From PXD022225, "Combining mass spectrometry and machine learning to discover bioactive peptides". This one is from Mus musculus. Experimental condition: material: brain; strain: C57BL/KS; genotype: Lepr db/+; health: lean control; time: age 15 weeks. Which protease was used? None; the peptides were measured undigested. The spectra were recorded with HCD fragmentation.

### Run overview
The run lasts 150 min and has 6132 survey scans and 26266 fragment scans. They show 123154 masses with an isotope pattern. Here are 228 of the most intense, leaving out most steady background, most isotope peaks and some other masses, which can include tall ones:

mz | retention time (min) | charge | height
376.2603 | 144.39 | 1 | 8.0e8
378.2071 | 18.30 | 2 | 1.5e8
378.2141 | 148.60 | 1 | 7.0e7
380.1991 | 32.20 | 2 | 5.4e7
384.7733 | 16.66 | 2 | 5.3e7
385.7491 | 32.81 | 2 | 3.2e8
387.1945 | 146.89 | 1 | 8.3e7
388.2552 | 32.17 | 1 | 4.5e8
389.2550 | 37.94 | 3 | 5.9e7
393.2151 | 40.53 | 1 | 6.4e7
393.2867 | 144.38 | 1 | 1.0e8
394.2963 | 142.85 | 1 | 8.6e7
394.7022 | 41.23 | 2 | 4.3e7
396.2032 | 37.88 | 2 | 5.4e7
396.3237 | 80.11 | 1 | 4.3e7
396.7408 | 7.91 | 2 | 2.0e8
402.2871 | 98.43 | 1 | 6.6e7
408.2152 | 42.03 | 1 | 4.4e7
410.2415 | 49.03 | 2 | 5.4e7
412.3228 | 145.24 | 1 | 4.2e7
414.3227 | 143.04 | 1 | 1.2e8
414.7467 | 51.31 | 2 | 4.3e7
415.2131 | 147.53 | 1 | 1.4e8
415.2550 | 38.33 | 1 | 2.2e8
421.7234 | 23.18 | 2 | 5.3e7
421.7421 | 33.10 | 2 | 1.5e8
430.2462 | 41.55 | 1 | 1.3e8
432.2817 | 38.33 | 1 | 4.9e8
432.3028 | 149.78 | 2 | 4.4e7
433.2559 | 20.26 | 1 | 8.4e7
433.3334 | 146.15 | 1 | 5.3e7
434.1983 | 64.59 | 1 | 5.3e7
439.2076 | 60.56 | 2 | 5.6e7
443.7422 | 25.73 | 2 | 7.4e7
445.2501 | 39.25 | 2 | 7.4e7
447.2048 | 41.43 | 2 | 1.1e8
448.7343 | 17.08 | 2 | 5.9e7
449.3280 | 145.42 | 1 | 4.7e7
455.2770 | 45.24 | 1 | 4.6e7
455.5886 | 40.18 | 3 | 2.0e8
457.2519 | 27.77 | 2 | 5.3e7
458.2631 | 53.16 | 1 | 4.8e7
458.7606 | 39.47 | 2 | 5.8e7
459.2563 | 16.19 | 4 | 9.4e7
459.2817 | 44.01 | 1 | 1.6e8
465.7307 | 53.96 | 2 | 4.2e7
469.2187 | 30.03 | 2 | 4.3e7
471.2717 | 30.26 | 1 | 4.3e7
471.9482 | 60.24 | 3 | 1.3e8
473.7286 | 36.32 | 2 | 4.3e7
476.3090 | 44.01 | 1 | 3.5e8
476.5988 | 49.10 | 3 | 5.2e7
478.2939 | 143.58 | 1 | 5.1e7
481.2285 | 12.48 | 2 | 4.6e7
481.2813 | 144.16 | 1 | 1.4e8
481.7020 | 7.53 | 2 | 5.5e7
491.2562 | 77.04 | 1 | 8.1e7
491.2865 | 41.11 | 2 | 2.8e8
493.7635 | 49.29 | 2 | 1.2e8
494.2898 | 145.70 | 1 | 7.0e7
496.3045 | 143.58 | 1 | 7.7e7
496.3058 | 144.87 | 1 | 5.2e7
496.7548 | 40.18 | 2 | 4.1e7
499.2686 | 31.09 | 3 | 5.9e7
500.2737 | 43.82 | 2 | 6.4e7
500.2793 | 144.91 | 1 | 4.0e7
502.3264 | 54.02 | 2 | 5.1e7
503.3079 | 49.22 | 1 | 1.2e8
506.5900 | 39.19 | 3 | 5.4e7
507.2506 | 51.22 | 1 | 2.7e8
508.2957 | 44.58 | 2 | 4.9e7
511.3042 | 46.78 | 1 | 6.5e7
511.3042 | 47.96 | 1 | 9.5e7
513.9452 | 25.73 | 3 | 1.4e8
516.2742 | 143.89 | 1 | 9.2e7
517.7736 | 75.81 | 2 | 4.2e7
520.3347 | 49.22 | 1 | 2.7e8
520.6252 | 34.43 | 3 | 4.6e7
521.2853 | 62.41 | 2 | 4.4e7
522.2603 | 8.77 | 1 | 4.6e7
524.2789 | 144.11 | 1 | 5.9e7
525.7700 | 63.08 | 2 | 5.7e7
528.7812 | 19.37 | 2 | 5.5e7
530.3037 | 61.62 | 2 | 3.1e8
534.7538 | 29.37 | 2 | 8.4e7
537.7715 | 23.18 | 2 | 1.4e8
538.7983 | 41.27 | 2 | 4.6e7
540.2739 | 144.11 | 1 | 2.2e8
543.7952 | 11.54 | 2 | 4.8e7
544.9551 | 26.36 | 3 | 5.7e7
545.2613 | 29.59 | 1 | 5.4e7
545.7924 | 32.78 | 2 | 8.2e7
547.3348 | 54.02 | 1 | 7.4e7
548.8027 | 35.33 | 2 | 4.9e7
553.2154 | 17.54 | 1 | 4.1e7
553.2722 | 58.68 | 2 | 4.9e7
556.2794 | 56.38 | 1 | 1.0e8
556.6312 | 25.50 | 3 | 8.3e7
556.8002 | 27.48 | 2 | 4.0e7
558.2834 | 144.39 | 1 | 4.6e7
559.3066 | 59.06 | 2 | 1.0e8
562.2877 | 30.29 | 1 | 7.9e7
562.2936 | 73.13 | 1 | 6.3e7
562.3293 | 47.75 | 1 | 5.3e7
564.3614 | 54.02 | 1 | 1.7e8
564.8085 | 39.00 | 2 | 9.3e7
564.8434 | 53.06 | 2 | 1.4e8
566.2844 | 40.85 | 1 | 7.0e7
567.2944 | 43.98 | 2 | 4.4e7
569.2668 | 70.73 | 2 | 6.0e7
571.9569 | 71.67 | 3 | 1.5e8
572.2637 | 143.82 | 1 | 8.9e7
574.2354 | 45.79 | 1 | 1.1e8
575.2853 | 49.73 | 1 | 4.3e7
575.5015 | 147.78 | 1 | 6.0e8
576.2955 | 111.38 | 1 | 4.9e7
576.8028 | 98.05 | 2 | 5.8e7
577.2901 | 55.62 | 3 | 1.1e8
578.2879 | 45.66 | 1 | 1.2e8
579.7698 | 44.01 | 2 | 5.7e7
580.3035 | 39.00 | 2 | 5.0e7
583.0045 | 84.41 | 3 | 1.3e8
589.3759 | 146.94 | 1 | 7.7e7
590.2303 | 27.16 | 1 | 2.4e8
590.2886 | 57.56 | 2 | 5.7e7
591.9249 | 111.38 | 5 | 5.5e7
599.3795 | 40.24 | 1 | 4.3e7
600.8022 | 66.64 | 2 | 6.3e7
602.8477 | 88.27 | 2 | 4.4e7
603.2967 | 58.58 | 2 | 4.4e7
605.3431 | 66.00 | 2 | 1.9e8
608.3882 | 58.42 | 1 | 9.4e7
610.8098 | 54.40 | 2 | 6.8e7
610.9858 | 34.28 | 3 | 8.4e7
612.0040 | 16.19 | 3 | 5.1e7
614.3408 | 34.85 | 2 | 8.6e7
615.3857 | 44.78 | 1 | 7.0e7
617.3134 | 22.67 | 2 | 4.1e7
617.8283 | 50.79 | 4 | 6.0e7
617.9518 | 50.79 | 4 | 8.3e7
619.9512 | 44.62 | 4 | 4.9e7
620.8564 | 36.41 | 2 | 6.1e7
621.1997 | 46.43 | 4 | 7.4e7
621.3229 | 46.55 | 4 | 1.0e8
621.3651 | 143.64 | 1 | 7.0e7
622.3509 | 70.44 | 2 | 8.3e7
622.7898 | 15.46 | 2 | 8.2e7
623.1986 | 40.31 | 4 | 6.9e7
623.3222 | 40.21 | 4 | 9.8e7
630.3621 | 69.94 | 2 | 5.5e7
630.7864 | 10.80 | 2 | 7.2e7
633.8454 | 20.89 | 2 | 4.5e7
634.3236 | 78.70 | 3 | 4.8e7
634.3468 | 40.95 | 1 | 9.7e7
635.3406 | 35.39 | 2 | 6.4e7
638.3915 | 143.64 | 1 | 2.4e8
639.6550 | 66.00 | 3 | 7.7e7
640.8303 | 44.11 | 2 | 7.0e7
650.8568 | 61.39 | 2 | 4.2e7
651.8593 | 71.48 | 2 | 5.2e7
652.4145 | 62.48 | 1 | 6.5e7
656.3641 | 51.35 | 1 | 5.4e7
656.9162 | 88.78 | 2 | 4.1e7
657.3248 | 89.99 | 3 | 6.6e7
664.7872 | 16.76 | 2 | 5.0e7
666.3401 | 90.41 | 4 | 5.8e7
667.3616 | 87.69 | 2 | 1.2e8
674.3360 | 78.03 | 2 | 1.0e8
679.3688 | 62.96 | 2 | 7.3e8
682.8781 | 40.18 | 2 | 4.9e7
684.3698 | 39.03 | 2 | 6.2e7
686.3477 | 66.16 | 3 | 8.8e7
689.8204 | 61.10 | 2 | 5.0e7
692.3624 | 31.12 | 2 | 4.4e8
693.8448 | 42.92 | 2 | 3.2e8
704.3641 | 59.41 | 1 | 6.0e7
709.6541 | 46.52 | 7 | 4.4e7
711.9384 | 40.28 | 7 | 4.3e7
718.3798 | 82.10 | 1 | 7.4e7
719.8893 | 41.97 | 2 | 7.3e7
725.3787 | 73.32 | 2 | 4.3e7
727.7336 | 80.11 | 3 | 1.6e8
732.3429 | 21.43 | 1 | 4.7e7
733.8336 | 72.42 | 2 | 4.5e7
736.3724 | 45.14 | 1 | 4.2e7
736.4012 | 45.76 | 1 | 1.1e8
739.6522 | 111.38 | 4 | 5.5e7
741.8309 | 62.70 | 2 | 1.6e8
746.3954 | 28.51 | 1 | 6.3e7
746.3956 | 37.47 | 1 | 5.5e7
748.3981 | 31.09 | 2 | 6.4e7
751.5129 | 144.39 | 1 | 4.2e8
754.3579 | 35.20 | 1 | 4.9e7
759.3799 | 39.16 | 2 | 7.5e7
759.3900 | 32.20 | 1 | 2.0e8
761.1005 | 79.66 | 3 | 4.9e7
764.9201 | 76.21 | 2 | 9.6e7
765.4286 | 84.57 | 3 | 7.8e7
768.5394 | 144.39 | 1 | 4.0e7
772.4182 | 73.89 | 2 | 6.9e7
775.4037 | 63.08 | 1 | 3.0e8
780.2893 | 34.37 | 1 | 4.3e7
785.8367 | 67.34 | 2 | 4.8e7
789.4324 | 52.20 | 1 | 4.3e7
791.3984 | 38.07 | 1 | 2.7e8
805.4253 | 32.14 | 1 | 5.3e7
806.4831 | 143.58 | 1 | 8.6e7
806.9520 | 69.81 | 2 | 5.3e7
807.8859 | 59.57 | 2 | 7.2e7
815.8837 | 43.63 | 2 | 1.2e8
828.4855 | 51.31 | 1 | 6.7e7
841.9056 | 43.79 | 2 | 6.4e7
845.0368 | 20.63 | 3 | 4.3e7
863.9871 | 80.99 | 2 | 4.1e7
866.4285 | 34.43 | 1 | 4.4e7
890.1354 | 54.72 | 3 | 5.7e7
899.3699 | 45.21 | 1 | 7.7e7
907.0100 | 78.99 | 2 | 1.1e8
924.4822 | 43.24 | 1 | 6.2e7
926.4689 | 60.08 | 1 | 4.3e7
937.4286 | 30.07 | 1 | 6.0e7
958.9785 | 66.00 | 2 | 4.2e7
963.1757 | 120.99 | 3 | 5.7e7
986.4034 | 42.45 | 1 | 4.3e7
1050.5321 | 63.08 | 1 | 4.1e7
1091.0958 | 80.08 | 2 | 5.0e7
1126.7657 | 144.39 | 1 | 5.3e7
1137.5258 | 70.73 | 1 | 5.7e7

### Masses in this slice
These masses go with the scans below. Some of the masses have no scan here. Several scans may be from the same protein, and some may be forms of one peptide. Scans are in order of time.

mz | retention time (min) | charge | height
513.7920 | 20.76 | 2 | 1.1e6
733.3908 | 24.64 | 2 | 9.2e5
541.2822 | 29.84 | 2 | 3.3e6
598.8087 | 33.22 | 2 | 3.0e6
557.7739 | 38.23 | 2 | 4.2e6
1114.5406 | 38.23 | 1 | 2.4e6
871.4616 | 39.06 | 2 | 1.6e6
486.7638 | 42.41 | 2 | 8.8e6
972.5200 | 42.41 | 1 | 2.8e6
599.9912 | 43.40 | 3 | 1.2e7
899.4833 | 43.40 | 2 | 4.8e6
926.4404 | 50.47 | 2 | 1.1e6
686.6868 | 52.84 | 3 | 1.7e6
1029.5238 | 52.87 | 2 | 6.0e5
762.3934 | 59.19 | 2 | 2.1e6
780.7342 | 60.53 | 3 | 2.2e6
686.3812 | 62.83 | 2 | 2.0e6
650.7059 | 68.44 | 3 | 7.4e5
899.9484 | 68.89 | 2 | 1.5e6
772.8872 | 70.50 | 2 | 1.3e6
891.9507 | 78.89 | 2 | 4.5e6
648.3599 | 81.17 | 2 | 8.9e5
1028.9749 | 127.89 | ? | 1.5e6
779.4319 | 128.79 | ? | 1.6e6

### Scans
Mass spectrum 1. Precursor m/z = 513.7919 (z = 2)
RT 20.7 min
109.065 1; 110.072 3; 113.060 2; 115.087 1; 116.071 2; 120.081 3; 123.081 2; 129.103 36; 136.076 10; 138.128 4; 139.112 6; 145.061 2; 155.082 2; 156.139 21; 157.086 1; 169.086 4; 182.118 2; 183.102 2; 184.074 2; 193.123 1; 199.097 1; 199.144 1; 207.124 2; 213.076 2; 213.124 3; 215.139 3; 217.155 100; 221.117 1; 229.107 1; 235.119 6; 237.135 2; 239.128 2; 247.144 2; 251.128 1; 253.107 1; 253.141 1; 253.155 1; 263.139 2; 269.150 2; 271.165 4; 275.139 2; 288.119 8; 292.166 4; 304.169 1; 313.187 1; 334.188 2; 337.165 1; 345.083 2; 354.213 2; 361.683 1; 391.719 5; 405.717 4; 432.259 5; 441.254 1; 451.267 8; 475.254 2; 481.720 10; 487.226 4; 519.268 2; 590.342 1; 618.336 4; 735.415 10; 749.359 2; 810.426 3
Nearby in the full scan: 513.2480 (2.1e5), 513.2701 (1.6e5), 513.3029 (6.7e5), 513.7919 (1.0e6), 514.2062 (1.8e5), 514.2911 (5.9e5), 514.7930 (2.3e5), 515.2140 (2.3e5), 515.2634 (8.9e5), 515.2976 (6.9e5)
Fragment assignments:
y(2) +VV 217.16
y(3) +H 354.21
y(4) +P 451.27
y(7) +GVQ 735.42
y(8)²⁺ +K 432.26
b(2) +YK 292.17
b(7) 810.43
b(7)²⁺ 405.72
y(2)-H2O 199.14
b(2)-NH3 275.14
internal PH-CO 207.12
internal PH 235.12
internal HV 237.14
internal PHV 334.19
imm H 110.07
imm Y 136.08
Putative peptide: YKGVQPHVV
How sure: 0.98
Protein: LIM zinc-binding domain-containing Nebulette (Nebl, Q9DC07)

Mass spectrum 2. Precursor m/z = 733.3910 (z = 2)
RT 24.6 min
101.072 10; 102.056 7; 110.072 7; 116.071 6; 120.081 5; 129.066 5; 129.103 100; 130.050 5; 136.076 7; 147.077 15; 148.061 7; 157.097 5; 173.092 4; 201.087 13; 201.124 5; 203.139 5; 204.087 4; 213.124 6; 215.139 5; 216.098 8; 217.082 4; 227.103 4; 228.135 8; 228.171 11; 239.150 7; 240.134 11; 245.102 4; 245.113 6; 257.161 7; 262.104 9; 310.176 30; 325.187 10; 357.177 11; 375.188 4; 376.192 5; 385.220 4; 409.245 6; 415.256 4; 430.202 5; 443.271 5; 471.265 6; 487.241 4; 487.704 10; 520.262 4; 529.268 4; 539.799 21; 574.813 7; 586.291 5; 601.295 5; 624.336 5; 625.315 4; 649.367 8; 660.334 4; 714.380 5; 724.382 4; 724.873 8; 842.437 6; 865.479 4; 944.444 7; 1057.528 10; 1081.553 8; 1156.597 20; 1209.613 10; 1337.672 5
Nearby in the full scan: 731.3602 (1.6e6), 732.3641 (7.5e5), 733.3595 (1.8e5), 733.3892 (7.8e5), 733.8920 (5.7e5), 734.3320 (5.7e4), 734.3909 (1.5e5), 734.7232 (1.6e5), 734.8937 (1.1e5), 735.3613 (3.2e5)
Fragment assignments:
y(2) +KY 310.18
y(3) +V 409.25
y(5) +SQ 624.34
y(7) +LQ 865.48
y(9) +SE 1081.55
y(10) +Q 1209.61
y(11) +Q 1337.67
b(2) +KQ 257.16
b(3) +Q 385.22
b(5) +SE 601.30
b(6) +L 714.38
b(7) +Q 842.44
b(9) +SQ 1057.53
b(9)²⁺ 529.27
b(10) +V 1156.60
y(11)-H2O²⁺ 660.33
b(2)-H2O 239.15
b(2)-NH3 240.13
b(9)-H2O²⁺ 520.26
precursor-H2O²⁺ 724.38
precursor-NH3²⁺ 724.87
imm Q 101.07
imm E 102.06
imm Y 136.08
Putative peptide: KQQSELQSQVKY
How sure: 0.99
Protein: LIM zinc-binding domain-containing Nebulette (Nebl, Q9DC07)

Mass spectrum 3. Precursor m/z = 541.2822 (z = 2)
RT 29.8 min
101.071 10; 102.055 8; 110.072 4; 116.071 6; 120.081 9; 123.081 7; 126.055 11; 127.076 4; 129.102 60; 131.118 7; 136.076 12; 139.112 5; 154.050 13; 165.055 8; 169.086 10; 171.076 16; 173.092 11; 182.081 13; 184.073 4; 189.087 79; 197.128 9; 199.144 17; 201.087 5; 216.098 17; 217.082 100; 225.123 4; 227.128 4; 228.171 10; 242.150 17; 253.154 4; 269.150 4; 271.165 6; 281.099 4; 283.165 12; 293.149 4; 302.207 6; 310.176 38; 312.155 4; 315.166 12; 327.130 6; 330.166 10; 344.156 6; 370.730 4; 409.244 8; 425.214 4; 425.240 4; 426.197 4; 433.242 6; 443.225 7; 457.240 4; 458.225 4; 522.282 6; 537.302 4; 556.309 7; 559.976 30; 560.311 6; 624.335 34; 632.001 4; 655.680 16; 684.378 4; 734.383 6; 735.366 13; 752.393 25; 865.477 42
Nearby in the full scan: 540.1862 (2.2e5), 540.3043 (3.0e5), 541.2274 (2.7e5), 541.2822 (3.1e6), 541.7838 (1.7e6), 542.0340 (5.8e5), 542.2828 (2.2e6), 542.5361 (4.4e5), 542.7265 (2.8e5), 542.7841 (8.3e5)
Relative to scan 2, this peptide measures about 384.22 Da lighter. The peaks in common include that scan's y(2), y(3), y(5) and y(7). Shifted by that mass: that scan's b(5) to 217.08 (b(2) here), b(6) to 330.17 (b(3) here), b(7) to 458.23 (b(4) here).
Fragment assignments:
y(1) +Y 182.08
y(2) +K 310.18
y(3) +V 409.24
y(4) +Q 537.30
y(5) +S 624.34
y(6) +Q 752.39
y(7) +L 865.48
y(7)²⁺ 433.24
b(2) +SE 217.08
b(3) +L 330.17
b(4) +Q 458.23
y(2)-NH3 293.15
y(6)-H2O 734.38
y(6)-NH3 735.37
b(3)-H2O 312.16
a(2) 189.09
internal QS 216.10
internal VK 228.17
internal LQ 242.15
internal SQV 315.17
internal QSQ 344.16
internal QSQV 443.23
internal LQSQ 457.24
imm Q 101.07
imm E 102.06
imm Y 136.08
Putative peptide: SELQSQVKY
How sure: 0.99
Protein: LIM zinc-binding domain-containing Nebulette (Nebl, Q9DC07)

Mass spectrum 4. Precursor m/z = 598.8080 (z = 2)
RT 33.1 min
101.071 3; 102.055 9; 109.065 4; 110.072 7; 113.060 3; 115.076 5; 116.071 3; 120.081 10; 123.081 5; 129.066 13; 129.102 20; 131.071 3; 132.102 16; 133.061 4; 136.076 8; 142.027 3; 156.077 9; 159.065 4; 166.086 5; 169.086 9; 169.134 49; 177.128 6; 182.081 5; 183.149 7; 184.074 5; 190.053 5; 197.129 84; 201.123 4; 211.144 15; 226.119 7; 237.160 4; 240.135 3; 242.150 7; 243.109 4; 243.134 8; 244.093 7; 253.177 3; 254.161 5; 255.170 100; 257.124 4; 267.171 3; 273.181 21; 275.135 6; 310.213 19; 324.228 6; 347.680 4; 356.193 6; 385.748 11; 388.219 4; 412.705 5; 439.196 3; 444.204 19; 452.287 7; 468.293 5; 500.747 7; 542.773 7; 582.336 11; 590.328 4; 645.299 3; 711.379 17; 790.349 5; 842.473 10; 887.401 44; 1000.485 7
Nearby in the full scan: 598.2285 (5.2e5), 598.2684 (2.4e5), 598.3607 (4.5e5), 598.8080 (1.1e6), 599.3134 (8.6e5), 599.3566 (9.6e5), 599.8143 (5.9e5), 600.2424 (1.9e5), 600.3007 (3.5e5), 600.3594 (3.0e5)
Fragment assignments:
y(1) +H 156.08
y(2) +S 243.11
y(7) 790.35
y(8) +P 887.40
y(8)²⁺ 444.20
y(9) +L 1000.49
y(9)²⁺ 500.75
b(2) +PV 197.13
b(3) +L 310.21
a(2) 169.13
internal PGA 226.12
internal PGAYQQ 645.30
imm Q 101.07
imm H 110.07
imm Y 136.08
Putative peptide: PVLPGAYQQSH
How sure: 0.99
Protein: LIM zinc-binding domain-containing Nebulette (Nebl, Q9DC07)

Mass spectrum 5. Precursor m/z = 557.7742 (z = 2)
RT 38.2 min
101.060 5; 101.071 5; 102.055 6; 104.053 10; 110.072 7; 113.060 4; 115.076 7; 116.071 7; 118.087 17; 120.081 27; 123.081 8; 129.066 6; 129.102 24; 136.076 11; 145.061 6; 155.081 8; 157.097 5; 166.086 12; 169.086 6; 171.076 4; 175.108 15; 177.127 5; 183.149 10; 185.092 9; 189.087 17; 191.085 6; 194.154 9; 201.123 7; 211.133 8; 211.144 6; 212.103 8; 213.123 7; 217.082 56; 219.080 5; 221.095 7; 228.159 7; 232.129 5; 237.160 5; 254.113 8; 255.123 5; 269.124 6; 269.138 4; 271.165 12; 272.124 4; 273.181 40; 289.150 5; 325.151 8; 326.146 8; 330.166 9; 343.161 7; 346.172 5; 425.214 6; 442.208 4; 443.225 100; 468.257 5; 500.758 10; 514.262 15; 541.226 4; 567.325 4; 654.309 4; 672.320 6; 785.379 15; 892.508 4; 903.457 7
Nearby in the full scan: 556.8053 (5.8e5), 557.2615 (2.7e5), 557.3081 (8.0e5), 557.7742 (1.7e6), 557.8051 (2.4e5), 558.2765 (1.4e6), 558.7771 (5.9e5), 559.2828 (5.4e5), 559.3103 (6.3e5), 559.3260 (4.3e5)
Fragment assignments:
y(1) +V 118.09
y(2) +G 175.11
y(3) +G 232.13
y(4) +G 289.15
y(5) +G 346.17
y(6) +P 443.23
y(7) +A 514.26
y(10) +PSS 785.38
b(2) +SE 217.08
b(3) +L 330.17
b(7) 672.32
y(2)-H2O 157.10
b(7)-H2O 654.31
a(2) 189.09
internal PGG 212.10
internal PSS-H2O 254.11
internal PGGG 269.12
internal PSS 272.12
internal PGGGG 326.15
internal PSSA 343.16
imm E 102.06
Putative peptide: SELPSSAPGGGGV
How sure: 0.99
Protein: FXYD domain-containing ion transport regulator 7 (Fxyd7, P59648)

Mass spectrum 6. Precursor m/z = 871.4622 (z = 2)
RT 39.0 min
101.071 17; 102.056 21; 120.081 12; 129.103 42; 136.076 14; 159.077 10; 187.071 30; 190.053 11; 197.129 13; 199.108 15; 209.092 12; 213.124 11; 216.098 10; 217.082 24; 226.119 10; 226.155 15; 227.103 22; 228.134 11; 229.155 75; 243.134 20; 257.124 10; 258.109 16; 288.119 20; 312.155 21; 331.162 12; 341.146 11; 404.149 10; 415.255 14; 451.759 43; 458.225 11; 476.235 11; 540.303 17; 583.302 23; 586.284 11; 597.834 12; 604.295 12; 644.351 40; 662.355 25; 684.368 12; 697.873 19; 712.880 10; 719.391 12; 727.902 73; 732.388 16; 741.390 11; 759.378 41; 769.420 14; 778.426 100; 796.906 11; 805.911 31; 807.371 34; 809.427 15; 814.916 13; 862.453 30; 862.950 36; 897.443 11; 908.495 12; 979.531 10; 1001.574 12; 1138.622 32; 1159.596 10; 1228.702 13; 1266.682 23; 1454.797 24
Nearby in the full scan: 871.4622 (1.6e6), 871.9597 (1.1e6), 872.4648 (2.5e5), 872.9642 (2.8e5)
Fragment assignments:
y(4) 476.24
y(5) +Q 604.30
y(6) +K 732.39
y(8) +RL 1001.57
y(10) +NL 1228.70
y(12) +PE 1454.80
y(12)²⁺ 727.90
y(13)²⁺ +T 778.43
b(2) +AD 187.07
b(3) +T 288.12
b(8) 897.44
b(10) +LK 1138.62
b(11) +Q 1266.68
b(12)²⁺ +Q 697.87
b(13)²⁺ +S 741.39
b(14)²⁺ +E 805.91
y(2)-H2O 243.13
y(4)-H2O 458.23
y(5)-H2O 586.28
y(12)-NH3²⁺ 719.39
y(13)-H2O²⁺ 769.42
b(14)-H2O²⁺ 796.91
a(2) 159.08
precursor-H2O²⁺ 862.45
precursor-NH3²⁺ 862.95
internal TP 199.11
internal PE-H2O 209.09
internal QS 216.10
internal DT 217.08
internal PE 227.10
internal NL 228.13
internal QQ 257.12
internal PEN 341.15
imm Q 101.07
imm E 102.06
Putative peptide: ADTPENLRLKQQSEL
How sure: 0.99
Protein: LIM zinc-binding domain-containing Nebulette (Nebl, Q9DC07) (or a close relative)

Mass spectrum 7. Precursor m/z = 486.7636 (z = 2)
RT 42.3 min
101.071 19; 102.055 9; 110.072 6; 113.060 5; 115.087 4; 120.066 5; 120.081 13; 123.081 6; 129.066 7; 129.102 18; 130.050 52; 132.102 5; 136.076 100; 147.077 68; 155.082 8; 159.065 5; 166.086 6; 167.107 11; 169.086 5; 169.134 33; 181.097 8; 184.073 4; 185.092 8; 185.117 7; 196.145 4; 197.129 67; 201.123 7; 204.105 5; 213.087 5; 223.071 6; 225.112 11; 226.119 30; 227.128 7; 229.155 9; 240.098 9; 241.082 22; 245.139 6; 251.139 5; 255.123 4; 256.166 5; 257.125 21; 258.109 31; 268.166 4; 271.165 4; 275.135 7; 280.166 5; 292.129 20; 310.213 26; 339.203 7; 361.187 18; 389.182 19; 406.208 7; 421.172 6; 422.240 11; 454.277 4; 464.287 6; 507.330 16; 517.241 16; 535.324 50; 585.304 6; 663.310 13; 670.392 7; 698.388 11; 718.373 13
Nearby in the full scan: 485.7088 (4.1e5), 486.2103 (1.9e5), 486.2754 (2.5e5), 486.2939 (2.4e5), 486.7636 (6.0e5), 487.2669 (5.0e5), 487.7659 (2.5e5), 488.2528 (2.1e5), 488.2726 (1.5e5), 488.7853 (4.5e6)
Against scan 4, this peptide measures about 224.09 Da lighter. Shared peaks include that scan's b(2) and b(3). Moved by the same mass: that scan's y(8) to 663.31 (y(6) here).
Fragment assignments:
y(1) +Q 147.08
y(2) +Q 275.14
y(6) 663.31
b(2) +PV 197.13
b(3) +L 310.21
b(5) +PG 464.29
b(6) +A 535.32
b(7) +Y 698.39
y(1)-H2O 129.07
y(1)-NH3 130.05
y(2)-H2O 257.13
y(2)-NH3 258.11
y(3)-NH3 421.17
a(2) 169.13
a(6) 507.33
a(7) 670.39
internal PG 155.08
internal PGA 226.12
internal LPG 268.17
internal YQ 292.13
internal LPGA 339.20
internal PGAY 389.18
internal PGAYQ 517.24
imm Q 101.07
imm Y 136.08
Putative peptide: PVLPGAYQQ
How sure: 0.99
Protein: LIM zinc-binding domain-containing Nebulette (Nebl, Q9DC07)

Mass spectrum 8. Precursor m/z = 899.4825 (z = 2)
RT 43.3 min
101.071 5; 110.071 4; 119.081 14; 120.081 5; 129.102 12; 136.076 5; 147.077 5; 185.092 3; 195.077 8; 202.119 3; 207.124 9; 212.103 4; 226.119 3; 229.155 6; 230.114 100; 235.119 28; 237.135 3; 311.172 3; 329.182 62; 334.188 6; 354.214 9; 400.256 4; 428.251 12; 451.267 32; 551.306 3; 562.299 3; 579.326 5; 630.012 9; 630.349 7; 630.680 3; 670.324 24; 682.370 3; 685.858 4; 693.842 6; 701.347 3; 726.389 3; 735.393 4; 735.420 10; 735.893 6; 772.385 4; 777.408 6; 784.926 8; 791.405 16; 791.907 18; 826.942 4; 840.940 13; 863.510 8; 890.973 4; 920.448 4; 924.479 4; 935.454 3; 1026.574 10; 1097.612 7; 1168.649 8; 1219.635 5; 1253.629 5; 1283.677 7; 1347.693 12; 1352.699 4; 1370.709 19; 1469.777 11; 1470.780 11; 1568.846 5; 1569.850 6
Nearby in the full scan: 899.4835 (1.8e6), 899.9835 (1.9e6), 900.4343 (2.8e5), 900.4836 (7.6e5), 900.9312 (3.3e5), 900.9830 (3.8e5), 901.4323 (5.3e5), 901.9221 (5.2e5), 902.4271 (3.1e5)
Against scan 1, this peptide measures about 771.38 Da heavier. Shared peaks include that scan's y(3), y(4) and y(7). Moved by the same mass, divided by the ion's charge: that scan's b(7)²⁺ to 791.41 (b(15)²⁺ here).
Fragment assignments:
y(3) +HVV 354.21
y(4) +P 451.27
y(5) +Q 579.33
y(7) +GV 735.42
y(8) +K 863.51
y(9) +Y 1026.57
y(10) +A 1097.61
y(11) +A 1168.65
y(12) +D 1283.68
y(13) +S 1370.71
y(13)²⁺ 685.86
y(14) +V 1469.78
y(14)²⁺ 735.39
y(15) +V 1568.85
y(15)²⁺ 784.93
b(2) +TQ 230.11
b(3) +V 329.18
b(4) +V 428.25
b(7) +SDA 701.35
b(8) +A 772.39
b(9) +Y 935.45
b(12) +KGV 1219.64
b(13) +Q 1347.69
b(15)²⁺ +PH 791.41
b(16)²⁺ +V 840.94
y(5)-NH3 562.30
y(13)-H2O 1352.70
y(14)-H2O²⁺ 726.39
b(2)-H2O 212.10
b(3)-H2O 311.17
a(2) 202.12
a(4) 400.26
precursor-NH3²⁺ 890.97
internal PH-CO 207.12
internal QP 226.12
internal PH 235.12
internal HV 237.14
internal PHV 334.19
imm Q 101.07
imm H 110.07
imm Y 136.08
y(14)²⁺ M+1 735.89
b(15)²⁺ M+1 791.91
y(14) M+1 1470.78
y(15) M+1 1569.85
Putative peptide: TQVVSDAAYKGVQPHVV
How sure: 0.99
Protein: LIM zinc-binding domain-containing Nebulette (Nebl, Q9DC07)

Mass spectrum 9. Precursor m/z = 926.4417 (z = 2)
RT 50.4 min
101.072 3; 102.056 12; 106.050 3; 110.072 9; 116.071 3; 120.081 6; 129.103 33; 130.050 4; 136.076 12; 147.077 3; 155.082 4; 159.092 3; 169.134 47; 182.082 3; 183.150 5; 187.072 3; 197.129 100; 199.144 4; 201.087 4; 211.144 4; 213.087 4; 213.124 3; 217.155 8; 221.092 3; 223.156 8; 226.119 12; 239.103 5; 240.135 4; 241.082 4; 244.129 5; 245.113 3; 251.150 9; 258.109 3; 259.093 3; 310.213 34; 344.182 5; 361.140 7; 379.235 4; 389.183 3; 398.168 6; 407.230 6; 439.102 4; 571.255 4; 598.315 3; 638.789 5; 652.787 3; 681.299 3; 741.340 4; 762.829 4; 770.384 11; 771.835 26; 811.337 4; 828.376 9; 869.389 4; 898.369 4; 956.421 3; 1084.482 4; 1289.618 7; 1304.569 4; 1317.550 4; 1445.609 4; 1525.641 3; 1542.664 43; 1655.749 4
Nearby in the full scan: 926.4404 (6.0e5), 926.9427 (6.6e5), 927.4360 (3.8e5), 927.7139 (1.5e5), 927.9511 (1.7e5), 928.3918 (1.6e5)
Compared with scan 4, this peptide measures about 655.27 Da heavier. Shared peaks include that scan's b(2) and b(3). Moved by the same mass, divided by the ion's charge: that scan's y(1) to 811.34 (y(7) here), y(2) to 898.37 (y(8) here), y(7) to 1445.61 (y(13) here), y(8) to 1542.66 (y(14) here), y(8)²⁺ to 771.84 (y(14)²⁺ here).
Fragment assignments:
y(1) +Y 182.08
y(2) +G 239.10
y(7) 811.34
y(8) +S 898.37
y(11) +YQQ 1317.55
y(13) +GA 1445.61
y(14) +P 1542.66
y(14)²⁺ 771.84
y(15) +L 1655.75
y(15)²⁺ 828.38
b(2) +PV 197.13
b(3) +L 310.21
y(2)-H2O 221.09
y(14)-NH3 1525.64
y(14)-H2O²⁺ 762.83
a(2) 169.13
internal PG 155.08
internal LP-CO 183.15
internal LP 211.14
internal PGA 226.12
internal PGAY 389.18
imm Q 101.07
imm H 110.07
imm Y 136.08
Putative peptide: PVLPGAYQQSHSQGYGY
How sure: 0.98
Protein: LIM zinc-binding domain-containing Nebulette (Nebl, Q9DC07)

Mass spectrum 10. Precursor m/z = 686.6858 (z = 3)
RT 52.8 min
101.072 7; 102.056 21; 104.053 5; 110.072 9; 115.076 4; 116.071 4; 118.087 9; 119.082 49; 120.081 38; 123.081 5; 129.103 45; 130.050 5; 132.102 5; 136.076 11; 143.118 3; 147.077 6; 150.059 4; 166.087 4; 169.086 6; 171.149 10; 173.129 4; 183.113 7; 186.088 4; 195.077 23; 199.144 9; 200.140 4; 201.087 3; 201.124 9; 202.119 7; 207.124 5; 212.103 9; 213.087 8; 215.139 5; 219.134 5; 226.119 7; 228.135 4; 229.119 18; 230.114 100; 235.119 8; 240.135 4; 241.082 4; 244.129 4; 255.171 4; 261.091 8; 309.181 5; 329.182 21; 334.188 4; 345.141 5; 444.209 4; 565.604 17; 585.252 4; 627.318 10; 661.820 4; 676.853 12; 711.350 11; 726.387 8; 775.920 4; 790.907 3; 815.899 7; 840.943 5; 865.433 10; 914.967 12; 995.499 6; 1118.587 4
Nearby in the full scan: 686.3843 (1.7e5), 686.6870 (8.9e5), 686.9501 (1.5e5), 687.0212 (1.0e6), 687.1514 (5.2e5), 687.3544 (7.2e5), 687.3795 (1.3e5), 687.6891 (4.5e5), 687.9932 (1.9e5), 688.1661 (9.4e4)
Relative to scan 8, this peptide measures about 260.09 Da heavier. The peaks in common include scan 8's b(2), b(3) and b(16)²⁺. Shifted by that mass, divided by the ion's charge: that scan's y(4) to 711.35 (y(6) here), y(7) to 995.50 (y(9) here), y(13)²⁺ to 815.90 (y(15)²⁺ here), y(14)²⁺ to 865.43 (y(16)²⁺ here), y(15)²⁺ to 914.97 (y(17)²⁺ here).
Fragment assignments:
y(1) +M 150.06
y(6) 711.35
y(9) +GVQ 995.50
y(15)²⁺ 815.90
y(16)²⁺ +V 865.43
y(17)²⁺ +V 914.97
b(2) +TQ 230.11
b(3) +V 329.18
b(16)²⁺ 840.94
y(2)-H2O 261.09
b(2)-H2O 212.10
b(2)-NH3 213.09
a(2) 202.12
internal PHV 334.19
internal SDAA 345.14
imm Q 101.07
imm E 102.06
imm M 104.05
imm H 110.07
imm Y 136.08
Putative peptide: TQVVSDAAYKGVQPHVVEM
How sure: 0.90
Protein: LIM zinc-binding domain-containing Nebulette (Nebl, Q9DC07)

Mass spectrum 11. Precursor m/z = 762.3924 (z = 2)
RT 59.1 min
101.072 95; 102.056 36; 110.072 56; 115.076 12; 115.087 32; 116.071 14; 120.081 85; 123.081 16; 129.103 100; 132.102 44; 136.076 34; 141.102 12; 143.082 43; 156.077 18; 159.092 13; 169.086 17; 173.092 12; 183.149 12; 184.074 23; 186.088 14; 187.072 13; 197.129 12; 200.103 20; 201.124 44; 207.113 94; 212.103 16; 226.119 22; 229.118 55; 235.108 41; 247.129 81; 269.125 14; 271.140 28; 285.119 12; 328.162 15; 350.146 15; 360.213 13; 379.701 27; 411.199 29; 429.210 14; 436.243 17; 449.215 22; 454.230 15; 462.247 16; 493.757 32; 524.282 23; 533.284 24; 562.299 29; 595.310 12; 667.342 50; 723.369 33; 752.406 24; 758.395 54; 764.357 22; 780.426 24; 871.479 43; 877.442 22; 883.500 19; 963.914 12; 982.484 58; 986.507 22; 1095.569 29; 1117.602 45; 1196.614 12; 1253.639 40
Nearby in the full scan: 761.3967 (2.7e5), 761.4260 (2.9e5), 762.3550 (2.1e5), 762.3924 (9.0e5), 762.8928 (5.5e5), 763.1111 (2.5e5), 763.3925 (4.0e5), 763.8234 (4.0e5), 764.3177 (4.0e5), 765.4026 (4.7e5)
Fragment assignments:
y(6) 667.34
y(7) +L 780.43
y(9) +SD 982.48
y(10) +I 1095.57
y(11) +T 1196.61
y(12) +G 1253.64
b(2) +AA 143.08
b(3) +Q 271.14
b(4) +G 328.16
b(5) +T 429.21
y(2)-H2O 201.12
y(8)-H2O 877.44
b(5)-H2O 411.20
b(6)-H2O 524.28
a(2) 115.09
internal PDH 350.15
internal PDHV 449.22
internal PDHVL 562.30
imm Q 101.07
imm H 110.07
Putative peptide: AAQGTISDLPDHVLS
How sure: 0.99
Protein: UMAP1-MVP12 associated (UMA) domain containing 1 (Umad1, E0CX23)

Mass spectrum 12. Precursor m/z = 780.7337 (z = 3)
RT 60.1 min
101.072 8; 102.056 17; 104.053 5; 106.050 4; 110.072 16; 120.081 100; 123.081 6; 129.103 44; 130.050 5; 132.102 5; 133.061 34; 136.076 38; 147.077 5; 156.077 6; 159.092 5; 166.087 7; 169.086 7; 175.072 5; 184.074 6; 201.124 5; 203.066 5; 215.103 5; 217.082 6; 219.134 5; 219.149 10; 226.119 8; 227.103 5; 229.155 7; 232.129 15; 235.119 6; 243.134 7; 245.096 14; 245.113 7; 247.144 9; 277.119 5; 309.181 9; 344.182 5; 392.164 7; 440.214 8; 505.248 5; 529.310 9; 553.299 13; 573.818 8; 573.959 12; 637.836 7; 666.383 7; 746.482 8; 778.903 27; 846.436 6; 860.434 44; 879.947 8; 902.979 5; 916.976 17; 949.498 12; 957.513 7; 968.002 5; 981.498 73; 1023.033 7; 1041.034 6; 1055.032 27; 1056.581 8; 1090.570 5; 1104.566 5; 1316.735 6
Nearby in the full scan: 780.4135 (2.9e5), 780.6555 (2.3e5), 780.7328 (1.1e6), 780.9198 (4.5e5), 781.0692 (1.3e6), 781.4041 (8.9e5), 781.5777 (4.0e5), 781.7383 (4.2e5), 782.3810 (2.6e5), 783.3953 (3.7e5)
Fragment assignments:
y(1) +N 133.06
y(2) +V 232.13
b(12)²⁺ 637.84
b(15)²⁺ +PAN 778.90
b(16)²⁺ +Y 860.43
b(17)²⁺ +I 916.98
b(18)²⁺ +E 981.50
b(19)²⁺ +F 1055.03
b(20)²⁺ +V 1104.57
y(2)-NH3 215.10
internal TV 201.12
internal FV-CO 219.15
internal IE 243.13
internal FV 247.14
internal EF 277.12
imm Q 101.07
imm E 102.06
imm M 104.05
imm F 120.08
imm Y 136.08
Putative peptide: GTVQRTGRTGM[Oxidation]LPANYIEFVN
How sure: 0.90
Protein: LIM zinc-binding domain-containing Nebulette (Nebl, Q9DC07)

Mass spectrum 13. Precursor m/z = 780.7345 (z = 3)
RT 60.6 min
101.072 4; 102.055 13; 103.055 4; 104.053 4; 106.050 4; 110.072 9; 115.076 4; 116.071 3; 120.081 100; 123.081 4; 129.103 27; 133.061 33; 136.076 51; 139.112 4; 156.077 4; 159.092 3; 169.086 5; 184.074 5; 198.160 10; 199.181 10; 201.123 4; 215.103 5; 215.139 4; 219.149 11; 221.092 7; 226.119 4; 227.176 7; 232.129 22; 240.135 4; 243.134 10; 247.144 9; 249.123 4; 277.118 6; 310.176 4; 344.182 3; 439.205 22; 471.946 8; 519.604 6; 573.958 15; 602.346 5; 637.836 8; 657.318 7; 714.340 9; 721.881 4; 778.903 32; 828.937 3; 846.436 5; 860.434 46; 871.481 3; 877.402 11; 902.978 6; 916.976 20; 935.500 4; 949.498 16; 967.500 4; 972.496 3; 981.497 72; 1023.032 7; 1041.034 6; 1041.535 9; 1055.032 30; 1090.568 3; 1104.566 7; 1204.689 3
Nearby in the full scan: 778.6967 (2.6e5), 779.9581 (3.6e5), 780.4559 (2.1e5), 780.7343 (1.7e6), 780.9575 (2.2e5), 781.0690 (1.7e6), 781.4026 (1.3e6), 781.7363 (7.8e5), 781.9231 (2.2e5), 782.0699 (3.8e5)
The same precursor as scan 12. Recurring here: that scan's b(15)²⁺, b(16)²⁺, b(17)²⁺, b(18)²⁺, b(19)²⁺, b(20)²⁺, y(1) and y(2).
Fragment assignments:
y(1) +N 133.06
y(2) +V 232.13
b(12)²⁺ 637.84
b(14)²⁺ +PA 721.88
b(15)²⁺ +N 778.90
b(16)²⁺ +Y 860.43
b(17)²⁺ +I 916.98
b(18)²⁺ +E 981.50
b(19)²⁺ +F 1055.03
b(20)²⁺ +V 1104.57
y(2)-NH3 215.10
b(3)-H2O 240.14
b(18)-H2O²⁺ 972.50
internal TV 201.12
internal IE-CO 215.14
internal FV-CO 219.15
internal IE 243.13
internal FV 247.14
internal EF-CO 249.12
internal EF 277.12
imm Q 101.07
imm E 102.06
imm M 104.05
imm F 120.08
imm Y 136.08
Putative peptide: GTVQRTGRTGM[Oxidation]LPANYIEFVN
How sure: 0.90
Protein: LIM zinc-binding domain-containing Nebulette (Nebl, Q9DC07)

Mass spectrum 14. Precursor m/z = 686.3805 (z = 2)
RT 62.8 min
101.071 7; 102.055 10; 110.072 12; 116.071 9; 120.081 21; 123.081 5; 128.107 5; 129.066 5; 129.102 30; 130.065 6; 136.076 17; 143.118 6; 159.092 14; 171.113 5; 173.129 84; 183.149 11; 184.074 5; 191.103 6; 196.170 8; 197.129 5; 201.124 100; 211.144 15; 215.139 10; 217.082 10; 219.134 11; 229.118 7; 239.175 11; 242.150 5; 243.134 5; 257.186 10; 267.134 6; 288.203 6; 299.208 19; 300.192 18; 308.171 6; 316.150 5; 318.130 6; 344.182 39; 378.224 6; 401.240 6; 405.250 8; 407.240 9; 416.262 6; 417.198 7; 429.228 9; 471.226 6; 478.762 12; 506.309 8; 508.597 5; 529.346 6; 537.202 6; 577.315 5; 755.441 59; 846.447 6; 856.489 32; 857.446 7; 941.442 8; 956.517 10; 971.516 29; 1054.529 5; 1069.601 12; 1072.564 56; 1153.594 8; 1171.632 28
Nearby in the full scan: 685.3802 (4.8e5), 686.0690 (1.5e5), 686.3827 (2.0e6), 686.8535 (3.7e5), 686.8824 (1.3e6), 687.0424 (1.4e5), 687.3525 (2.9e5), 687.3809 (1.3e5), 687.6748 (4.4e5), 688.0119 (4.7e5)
Fragment assignments:
y(2) +RL 288.20
y(3) +Q 416.26
y(4) +L 529.35
y(6) +PE 755.44
y(6)²⁺ 378.22
y(7) +T 856.49
y(8) +D 971.52
y(9) +T 1072.56
y(10) +V 1171.63
b(2) +SI 201.12
b(3) +V 300.19
b(4) +T 401.24
y(10)-H2O²⁺ 577.32
a(2) 173.13
internal EL-CO 215.14
internal TD 217.08
internal LQ 242.15
internal EL 243.13
internal VTD 316.15
internal TDT 318.13
internal VTDT 417.20
imm Q 101.07
imm E 102.06
Putative peptide: SIVTDTPELQRL
How sure: 0.99
Protein: LIM zinc-binding domain-containing Nebulette (Nebl, Q9DC07)
Probably co-isolated: AVHVVPDQLM[Oxidation]TF, charge 2, m/z 686.85; its peaks: b(2) 171.11, y(2) 267.13, b(3) 308.17, b(4) 407.24, b(5) 506.31, b(8) 846.45

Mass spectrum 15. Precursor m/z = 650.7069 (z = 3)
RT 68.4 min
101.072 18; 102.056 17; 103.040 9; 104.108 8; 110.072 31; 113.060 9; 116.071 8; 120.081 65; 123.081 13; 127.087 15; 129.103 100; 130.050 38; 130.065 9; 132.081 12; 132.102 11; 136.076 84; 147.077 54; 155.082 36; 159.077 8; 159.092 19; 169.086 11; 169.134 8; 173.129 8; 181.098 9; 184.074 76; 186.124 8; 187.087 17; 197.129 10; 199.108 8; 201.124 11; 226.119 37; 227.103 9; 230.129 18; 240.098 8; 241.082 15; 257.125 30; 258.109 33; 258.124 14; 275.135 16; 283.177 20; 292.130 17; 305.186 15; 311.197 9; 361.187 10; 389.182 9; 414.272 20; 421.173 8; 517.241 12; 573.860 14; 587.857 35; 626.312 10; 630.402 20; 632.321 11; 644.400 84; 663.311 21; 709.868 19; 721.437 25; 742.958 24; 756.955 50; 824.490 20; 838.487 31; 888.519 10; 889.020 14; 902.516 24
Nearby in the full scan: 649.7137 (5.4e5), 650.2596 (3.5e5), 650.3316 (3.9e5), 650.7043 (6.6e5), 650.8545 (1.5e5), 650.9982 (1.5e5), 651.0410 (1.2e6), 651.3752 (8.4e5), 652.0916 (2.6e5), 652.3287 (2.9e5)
Compared with scan 7, the neutral mass is about 977.59 Da heavier. Shared peaks include that scan's y(1), y(2) and y(6).
Fragment assignments:
y(1) +Q 147.08
y(2) +Q 275.14
y(6) 663.31
b(11)²⁺ 587.86
b(12)²⁺ +L 644.40
b(14)²⁺ +PG 721.44
b(15)²⁺ +A 756.96
b(16)²⁺ +Y 838.49
b(17)²⁺ +Q 902.52
y(1)-NH3 130.05
y(2)-H2O 257.13
y(2)-NH3 258.11
y(3)-NH3 421.17
internal PGA 226.12
internal GAY 292.13
internal PGAY 389.18
internal PGAYQ 517.24
imm Q 101.07
imm Y 136.08
Putative peptide: DRRPGIIVAPVLPGAYQQ
How sure: 0.90
Protein: LIM zinc-binding domain-containing Nebulette (Nebl, Q9DC07)

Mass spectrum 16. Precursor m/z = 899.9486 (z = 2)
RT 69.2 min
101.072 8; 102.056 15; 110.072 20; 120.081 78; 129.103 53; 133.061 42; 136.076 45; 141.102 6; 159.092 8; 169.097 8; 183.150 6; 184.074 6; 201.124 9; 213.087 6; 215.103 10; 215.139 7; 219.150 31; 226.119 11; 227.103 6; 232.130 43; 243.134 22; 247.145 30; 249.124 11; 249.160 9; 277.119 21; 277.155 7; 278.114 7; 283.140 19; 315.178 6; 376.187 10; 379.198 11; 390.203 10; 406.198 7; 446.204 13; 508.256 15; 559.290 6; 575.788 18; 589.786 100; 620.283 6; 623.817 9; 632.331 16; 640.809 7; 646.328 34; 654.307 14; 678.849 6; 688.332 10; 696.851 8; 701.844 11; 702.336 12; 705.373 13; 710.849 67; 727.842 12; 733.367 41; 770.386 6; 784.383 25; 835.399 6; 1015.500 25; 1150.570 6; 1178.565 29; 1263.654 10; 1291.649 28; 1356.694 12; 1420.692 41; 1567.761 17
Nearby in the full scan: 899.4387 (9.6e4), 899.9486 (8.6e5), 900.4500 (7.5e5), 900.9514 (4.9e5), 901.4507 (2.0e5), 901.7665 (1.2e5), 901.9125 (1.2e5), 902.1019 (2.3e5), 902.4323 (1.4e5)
Against scan 12, this peptide measures about 541.30 Da lighter. Recurring here: that scan's y(1) and y(2). Shifted by that mass, divided by the ion's charge: scan 12's b(15)²⁺ to 508.26 (b(10)²⁺ here), b(16)²⁺ to 589.79 (b(11)²⁺ here), b(17)²⁺ to 646.33 (b(12)²⁺ here), b(18)²⁺ to 710.85 (b(13)²⁺ here).
Fragment assignments:
y(1) +N 133.06
y(2) +V 232.13
y(3) +F 379.20
y(6) +YIE 784.38
b(3) +TGR 315.18
b(6) +TGM[Oxidation] 620.28
b(7) +L 733.37
b(10) +PAN 1015.50
b(10)²⁺ 508.26
b(11) +Y 1178.57
b(11)²⁺ 589.79
b(12) +I 1291.65
b(12)²⁺ 646.33
b(13) +E 1420.69
b(13)²⁺ 710.85
b(14) +F 1567.76
y(2)-NH3 215.10
b(13)-CH4SO 1356.69
b(13)-H2O²⁺ 701.84
b(13)-NH3²⁺ 702.34
a(7) 705.37
a(11) 1150.57
a(12) 1263.65
internal PA-CO 141.10
internal PA 169.10
internal IE-CO 215.14
internal FV-CO 219.15
internal IE 243.13
internal FV 247.15
internal EF-CO 249.12
internal YI-CO 249.16
internal EF 277.12
internal YI 277.16
internal NY 278.11
internal PAN 283.14
internal EFV 376.19
internal IEF 390.20
internal YIE 406.20
internal PANY 446.20
internal PANYI 559.29
internal PANYIE 688.33
imm E 102.06
imm F 120.08
imm Y 136.08
Putative peptide: TGRTGM[Oxidation]LPANYIEFVN
How sure: 0.99
Protein: LIM zinc-binding domain-containing Nebulette (Nebl, Q9DC07)

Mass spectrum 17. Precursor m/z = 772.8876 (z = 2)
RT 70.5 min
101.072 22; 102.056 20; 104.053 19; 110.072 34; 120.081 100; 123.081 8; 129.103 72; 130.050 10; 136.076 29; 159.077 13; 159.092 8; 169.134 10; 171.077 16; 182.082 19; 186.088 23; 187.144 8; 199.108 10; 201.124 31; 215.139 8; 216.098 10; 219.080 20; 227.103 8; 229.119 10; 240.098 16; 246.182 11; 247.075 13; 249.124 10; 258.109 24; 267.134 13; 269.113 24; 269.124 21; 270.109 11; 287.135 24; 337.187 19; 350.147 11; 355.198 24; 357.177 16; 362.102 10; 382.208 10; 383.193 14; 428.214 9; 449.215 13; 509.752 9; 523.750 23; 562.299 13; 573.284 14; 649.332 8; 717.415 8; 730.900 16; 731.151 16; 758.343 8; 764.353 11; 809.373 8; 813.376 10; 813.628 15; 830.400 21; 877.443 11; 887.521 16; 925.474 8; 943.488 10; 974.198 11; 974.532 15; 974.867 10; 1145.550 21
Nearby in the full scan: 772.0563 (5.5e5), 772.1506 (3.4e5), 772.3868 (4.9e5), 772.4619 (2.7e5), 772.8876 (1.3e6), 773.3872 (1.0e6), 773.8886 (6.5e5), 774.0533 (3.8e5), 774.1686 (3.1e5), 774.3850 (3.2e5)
Fragment assignments:
y(1) +Y 182.08
y(2) +S 269.11
y(7) 830.40
y(8) +L 943.49
y(10) +SD 1145.55
y(10)²⁺ 573.28
b(2) +QG 186.09
b(3) +T 287.14
y(8)-H2O 925.47
b(3)-H2O 269.12
b(3)-NH3 270.11
b(4)-H2O 382.21
b(4)-NH3 383.19
b(10)-H2O²⁺ 523.75
a(1) 101.07
internal PDH 350.15
internal PDHV 449.22
internal PDHVL 562.30
internal PDHVLS 649.33
imm H 110.07
imm Y 136.08
Putative peptide: QGTISDLPDHVLSY
How sure: 0.99
Protein: UMAP1-MVP12 associated (UMA) domain containing 1 (Umad1, E0CX23)

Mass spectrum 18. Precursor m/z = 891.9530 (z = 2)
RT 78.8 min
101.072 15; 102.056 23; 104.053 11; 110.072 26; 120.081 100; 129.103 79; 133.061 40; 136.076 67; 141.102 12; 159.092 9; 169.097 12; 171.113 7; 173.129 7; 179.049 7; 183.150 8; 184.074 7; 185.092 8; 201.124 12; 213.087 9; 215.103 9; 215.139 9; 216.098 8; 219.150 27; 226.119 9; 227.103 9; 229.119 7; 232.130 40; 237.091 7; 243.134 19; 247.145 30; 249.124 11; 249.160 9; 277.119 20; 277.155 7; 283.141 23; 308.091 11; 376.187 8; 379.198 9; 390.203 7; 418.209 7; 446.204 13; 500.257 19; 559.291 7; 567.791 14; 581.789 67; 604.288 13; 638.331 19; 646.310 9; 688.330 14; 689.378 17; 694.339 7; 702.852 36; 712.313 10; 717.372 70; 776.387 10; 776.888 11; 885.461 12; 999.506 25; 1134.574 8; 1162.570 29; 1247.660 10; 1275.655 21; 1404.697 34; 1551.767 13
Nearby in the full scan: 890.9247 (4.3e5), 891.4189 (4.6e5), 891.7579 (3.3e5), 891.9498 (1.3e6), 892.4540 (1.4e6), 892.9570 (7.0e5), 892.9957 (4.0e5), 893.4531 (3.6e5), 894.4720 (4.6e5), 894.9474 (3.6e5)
Compared with scan 16, the neutral mass is about 15.99 Da lighter. Recurring here: scan 16's y(1), y(2) and y(3). Shifted by that mass, divided by the ion's charge: that scan's b(6) to 604.29, b(7) to 717.37, b(10) to 999.51, b(10)²⁺ to 500.26, b(11) to 1162.57.
Fragment assignments:
y(1) +N 133.06
y(2) +V 232.13
y(3) +F 379.20
b(6) 604.29
b(7) +L 717.37
b(9) +PA 885.46
b(10) +N 999.51
b(10)²⁺ 500.26
b(11) +Y 1162.57
b(11)²⁺ 581.79
b(12) +I 1275.66
b(12)²⁺ 638.33
b(13) +E 1404.70
b(13)²⁺ 702.85
b(14) +F 1551.77
b(14)²⁺ 776.39
y(2)-NH3 215.10
b(13)-NH3²⁺ 694.34
a(7) 689.38
a(11) 1134.57
a(12) 1247.66
internal PA-CO 141.10
internal PA 169.10
internal IE-CO 215.14
internal FV-CO 219.15
internal IE 243.13
internal FV 247.15
internal EF-CO 249.12
internal YI-CO 249.16
internal EF 277.12
internal YI 277.16
internal PAN 283.14
internal EFV 376.19
internal IEF 390.20
internal PANY 446.20
internal PANYI 559.29
internal PANYIE 688.33
imm E 102.06
imm M 104.05
imm F 120.08
imm Y 136.08
b(14)²⁺ M+1 776.89
Putative peptide: TGRTGMLPANYIEFVN
How sure: 0.99
Protein: LIM zinc-binding domain-containing Nebulette (Nebl, Q9DC07)

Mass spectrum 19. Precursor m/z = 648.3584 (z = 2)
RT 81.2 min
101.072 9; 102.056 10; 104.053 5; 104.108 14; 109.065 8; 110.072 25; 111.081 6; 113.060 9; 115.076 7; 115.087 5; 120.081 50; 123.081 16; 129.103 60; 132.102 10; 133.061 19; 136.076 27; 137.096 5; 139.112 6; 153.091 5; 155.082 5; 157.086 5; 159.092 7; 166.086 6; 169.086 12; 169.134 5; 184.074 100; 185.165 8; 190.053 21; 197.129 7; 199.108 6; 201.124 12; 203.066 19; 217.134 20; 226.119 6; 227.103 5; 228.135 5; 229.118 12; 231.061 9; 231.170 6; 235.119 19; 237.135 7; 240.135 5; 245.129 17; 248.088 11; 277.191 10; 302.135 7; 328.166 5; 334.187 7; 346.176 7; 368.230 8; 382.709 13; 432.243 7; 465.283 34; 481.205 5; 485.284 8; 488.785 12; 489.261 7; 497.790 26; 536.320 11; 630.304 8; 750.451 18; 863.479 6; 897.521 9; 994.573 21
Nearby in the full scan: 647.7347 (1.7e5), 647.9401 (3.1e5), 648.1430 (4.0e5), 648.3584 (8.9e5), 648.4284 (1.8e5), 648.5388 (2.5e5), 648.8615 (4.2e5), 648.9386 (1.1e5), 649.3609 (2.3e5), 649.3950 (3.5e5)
Fragment assignments:
y(1) +L 132.10
y(2) +V 231.17
y(3) +H 368.23
y(4) +P 465.28
y(5) +A 536.32
y(7) +TL 750.45
y(8) +F 897.52
y(9) +P 994.57
y(9)²⁺ 497.79
b(2) +SD 203.07
b(3) +V 302.14
y(9)-H2O²⁺ 488.79
internal PFT-H2O 328.17
internal PHV 334.19
internal PFT 346.18
imm H 110.07
imm F 120.08
Putative peptide: SDVPFTLAPHVL
How sure: 0.99
Protein: UMAP1-MVP12 associated (UMA) domain containing 1 (Umad1, E0CX23)

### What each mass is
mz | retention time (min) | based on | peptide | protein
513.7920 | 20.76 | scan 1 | YKGVQPHVV | Nebl
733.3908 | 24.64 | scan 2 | KQQSELQSQVKY | Nebl
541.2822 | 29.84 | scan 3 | SELQSQVKY | Nebl
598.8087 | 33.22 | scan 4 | PVLPGAYQQSH | Nebl
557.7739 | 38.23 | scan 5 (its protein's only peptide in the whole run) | SELPSSAPGGGGV | Fxyd7 (rests on one peptide)
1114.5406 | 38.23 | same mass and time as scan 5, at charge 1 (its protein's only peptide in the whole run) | SELPSSAPGGGGV | Fxyd7 (rests on one peptide)
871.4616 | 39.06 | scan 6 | ADTPENLRLKQQSEL | Nebl (or a close relative)
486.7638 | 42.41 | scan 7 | PVLPGAYQQ | Nebl
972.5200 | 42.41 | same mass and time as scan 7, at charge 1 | PVLPGAYQQ | Nebl
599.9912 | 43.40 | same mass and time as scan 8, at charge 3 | TQVVSDAAYKGVQPHVV | Nebl
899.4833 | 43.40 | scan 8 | TQVVSDAAYKGVQPHVV | Nebl
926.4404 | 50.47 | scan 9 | PVLPGAYQQSHSQGYGY | Nebl
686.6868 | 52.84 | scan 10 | TQVVSDAAYKGVQPHVVEM | Nebl
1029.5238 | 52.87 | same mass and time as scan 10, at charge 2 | TQVVSDAAYKGVQPHVVEM | Nebl
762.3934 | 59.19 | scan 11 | AAQGTISDLPDHVLS | Umad1
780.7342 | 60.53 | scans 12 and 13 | GTVQRTGRTGM[Oxidation]LPANYIEFVN | Nebl
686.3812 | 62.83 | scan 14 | SIVTDTPELQRL | Nebl
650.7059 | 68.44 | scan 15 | DRRPGIIVAPVLPGAYQQ | Nebl
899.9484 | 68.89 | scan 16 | TGRTGM[Oxidation]LPANYIEFVN | Nebl
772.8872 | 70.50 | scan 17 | QGTISDLPDHVLSY | Umad1
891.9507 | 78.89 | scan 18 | TGRTGMLPANYIEFVN | Nebl
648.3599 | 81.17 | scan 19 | SDVPFTLAPHVL | Umad1
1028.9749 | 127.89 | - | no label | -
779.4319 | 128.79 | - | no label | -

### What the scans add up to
- Scans 1, 2, 3, 4, 6, 7, 8, 9, 10, 12, 13, 14, 15, 16 and 18: 13 peptides of LIM zinc-binding domain-containing Nebulette (Nebl, Q9DC07). These scans cover residues 66-86, 99-110, 150-194 and 250-270 of its 270 residues. 1 of the peptides could also come from a close relative.
- Scans 11, 17 and 19: 3 peptides of UMAP1-MVP12 associated (UMA) domain containing 1 (Umad1, E0CX23). These scans cover residues 109-136 of its 159 residues.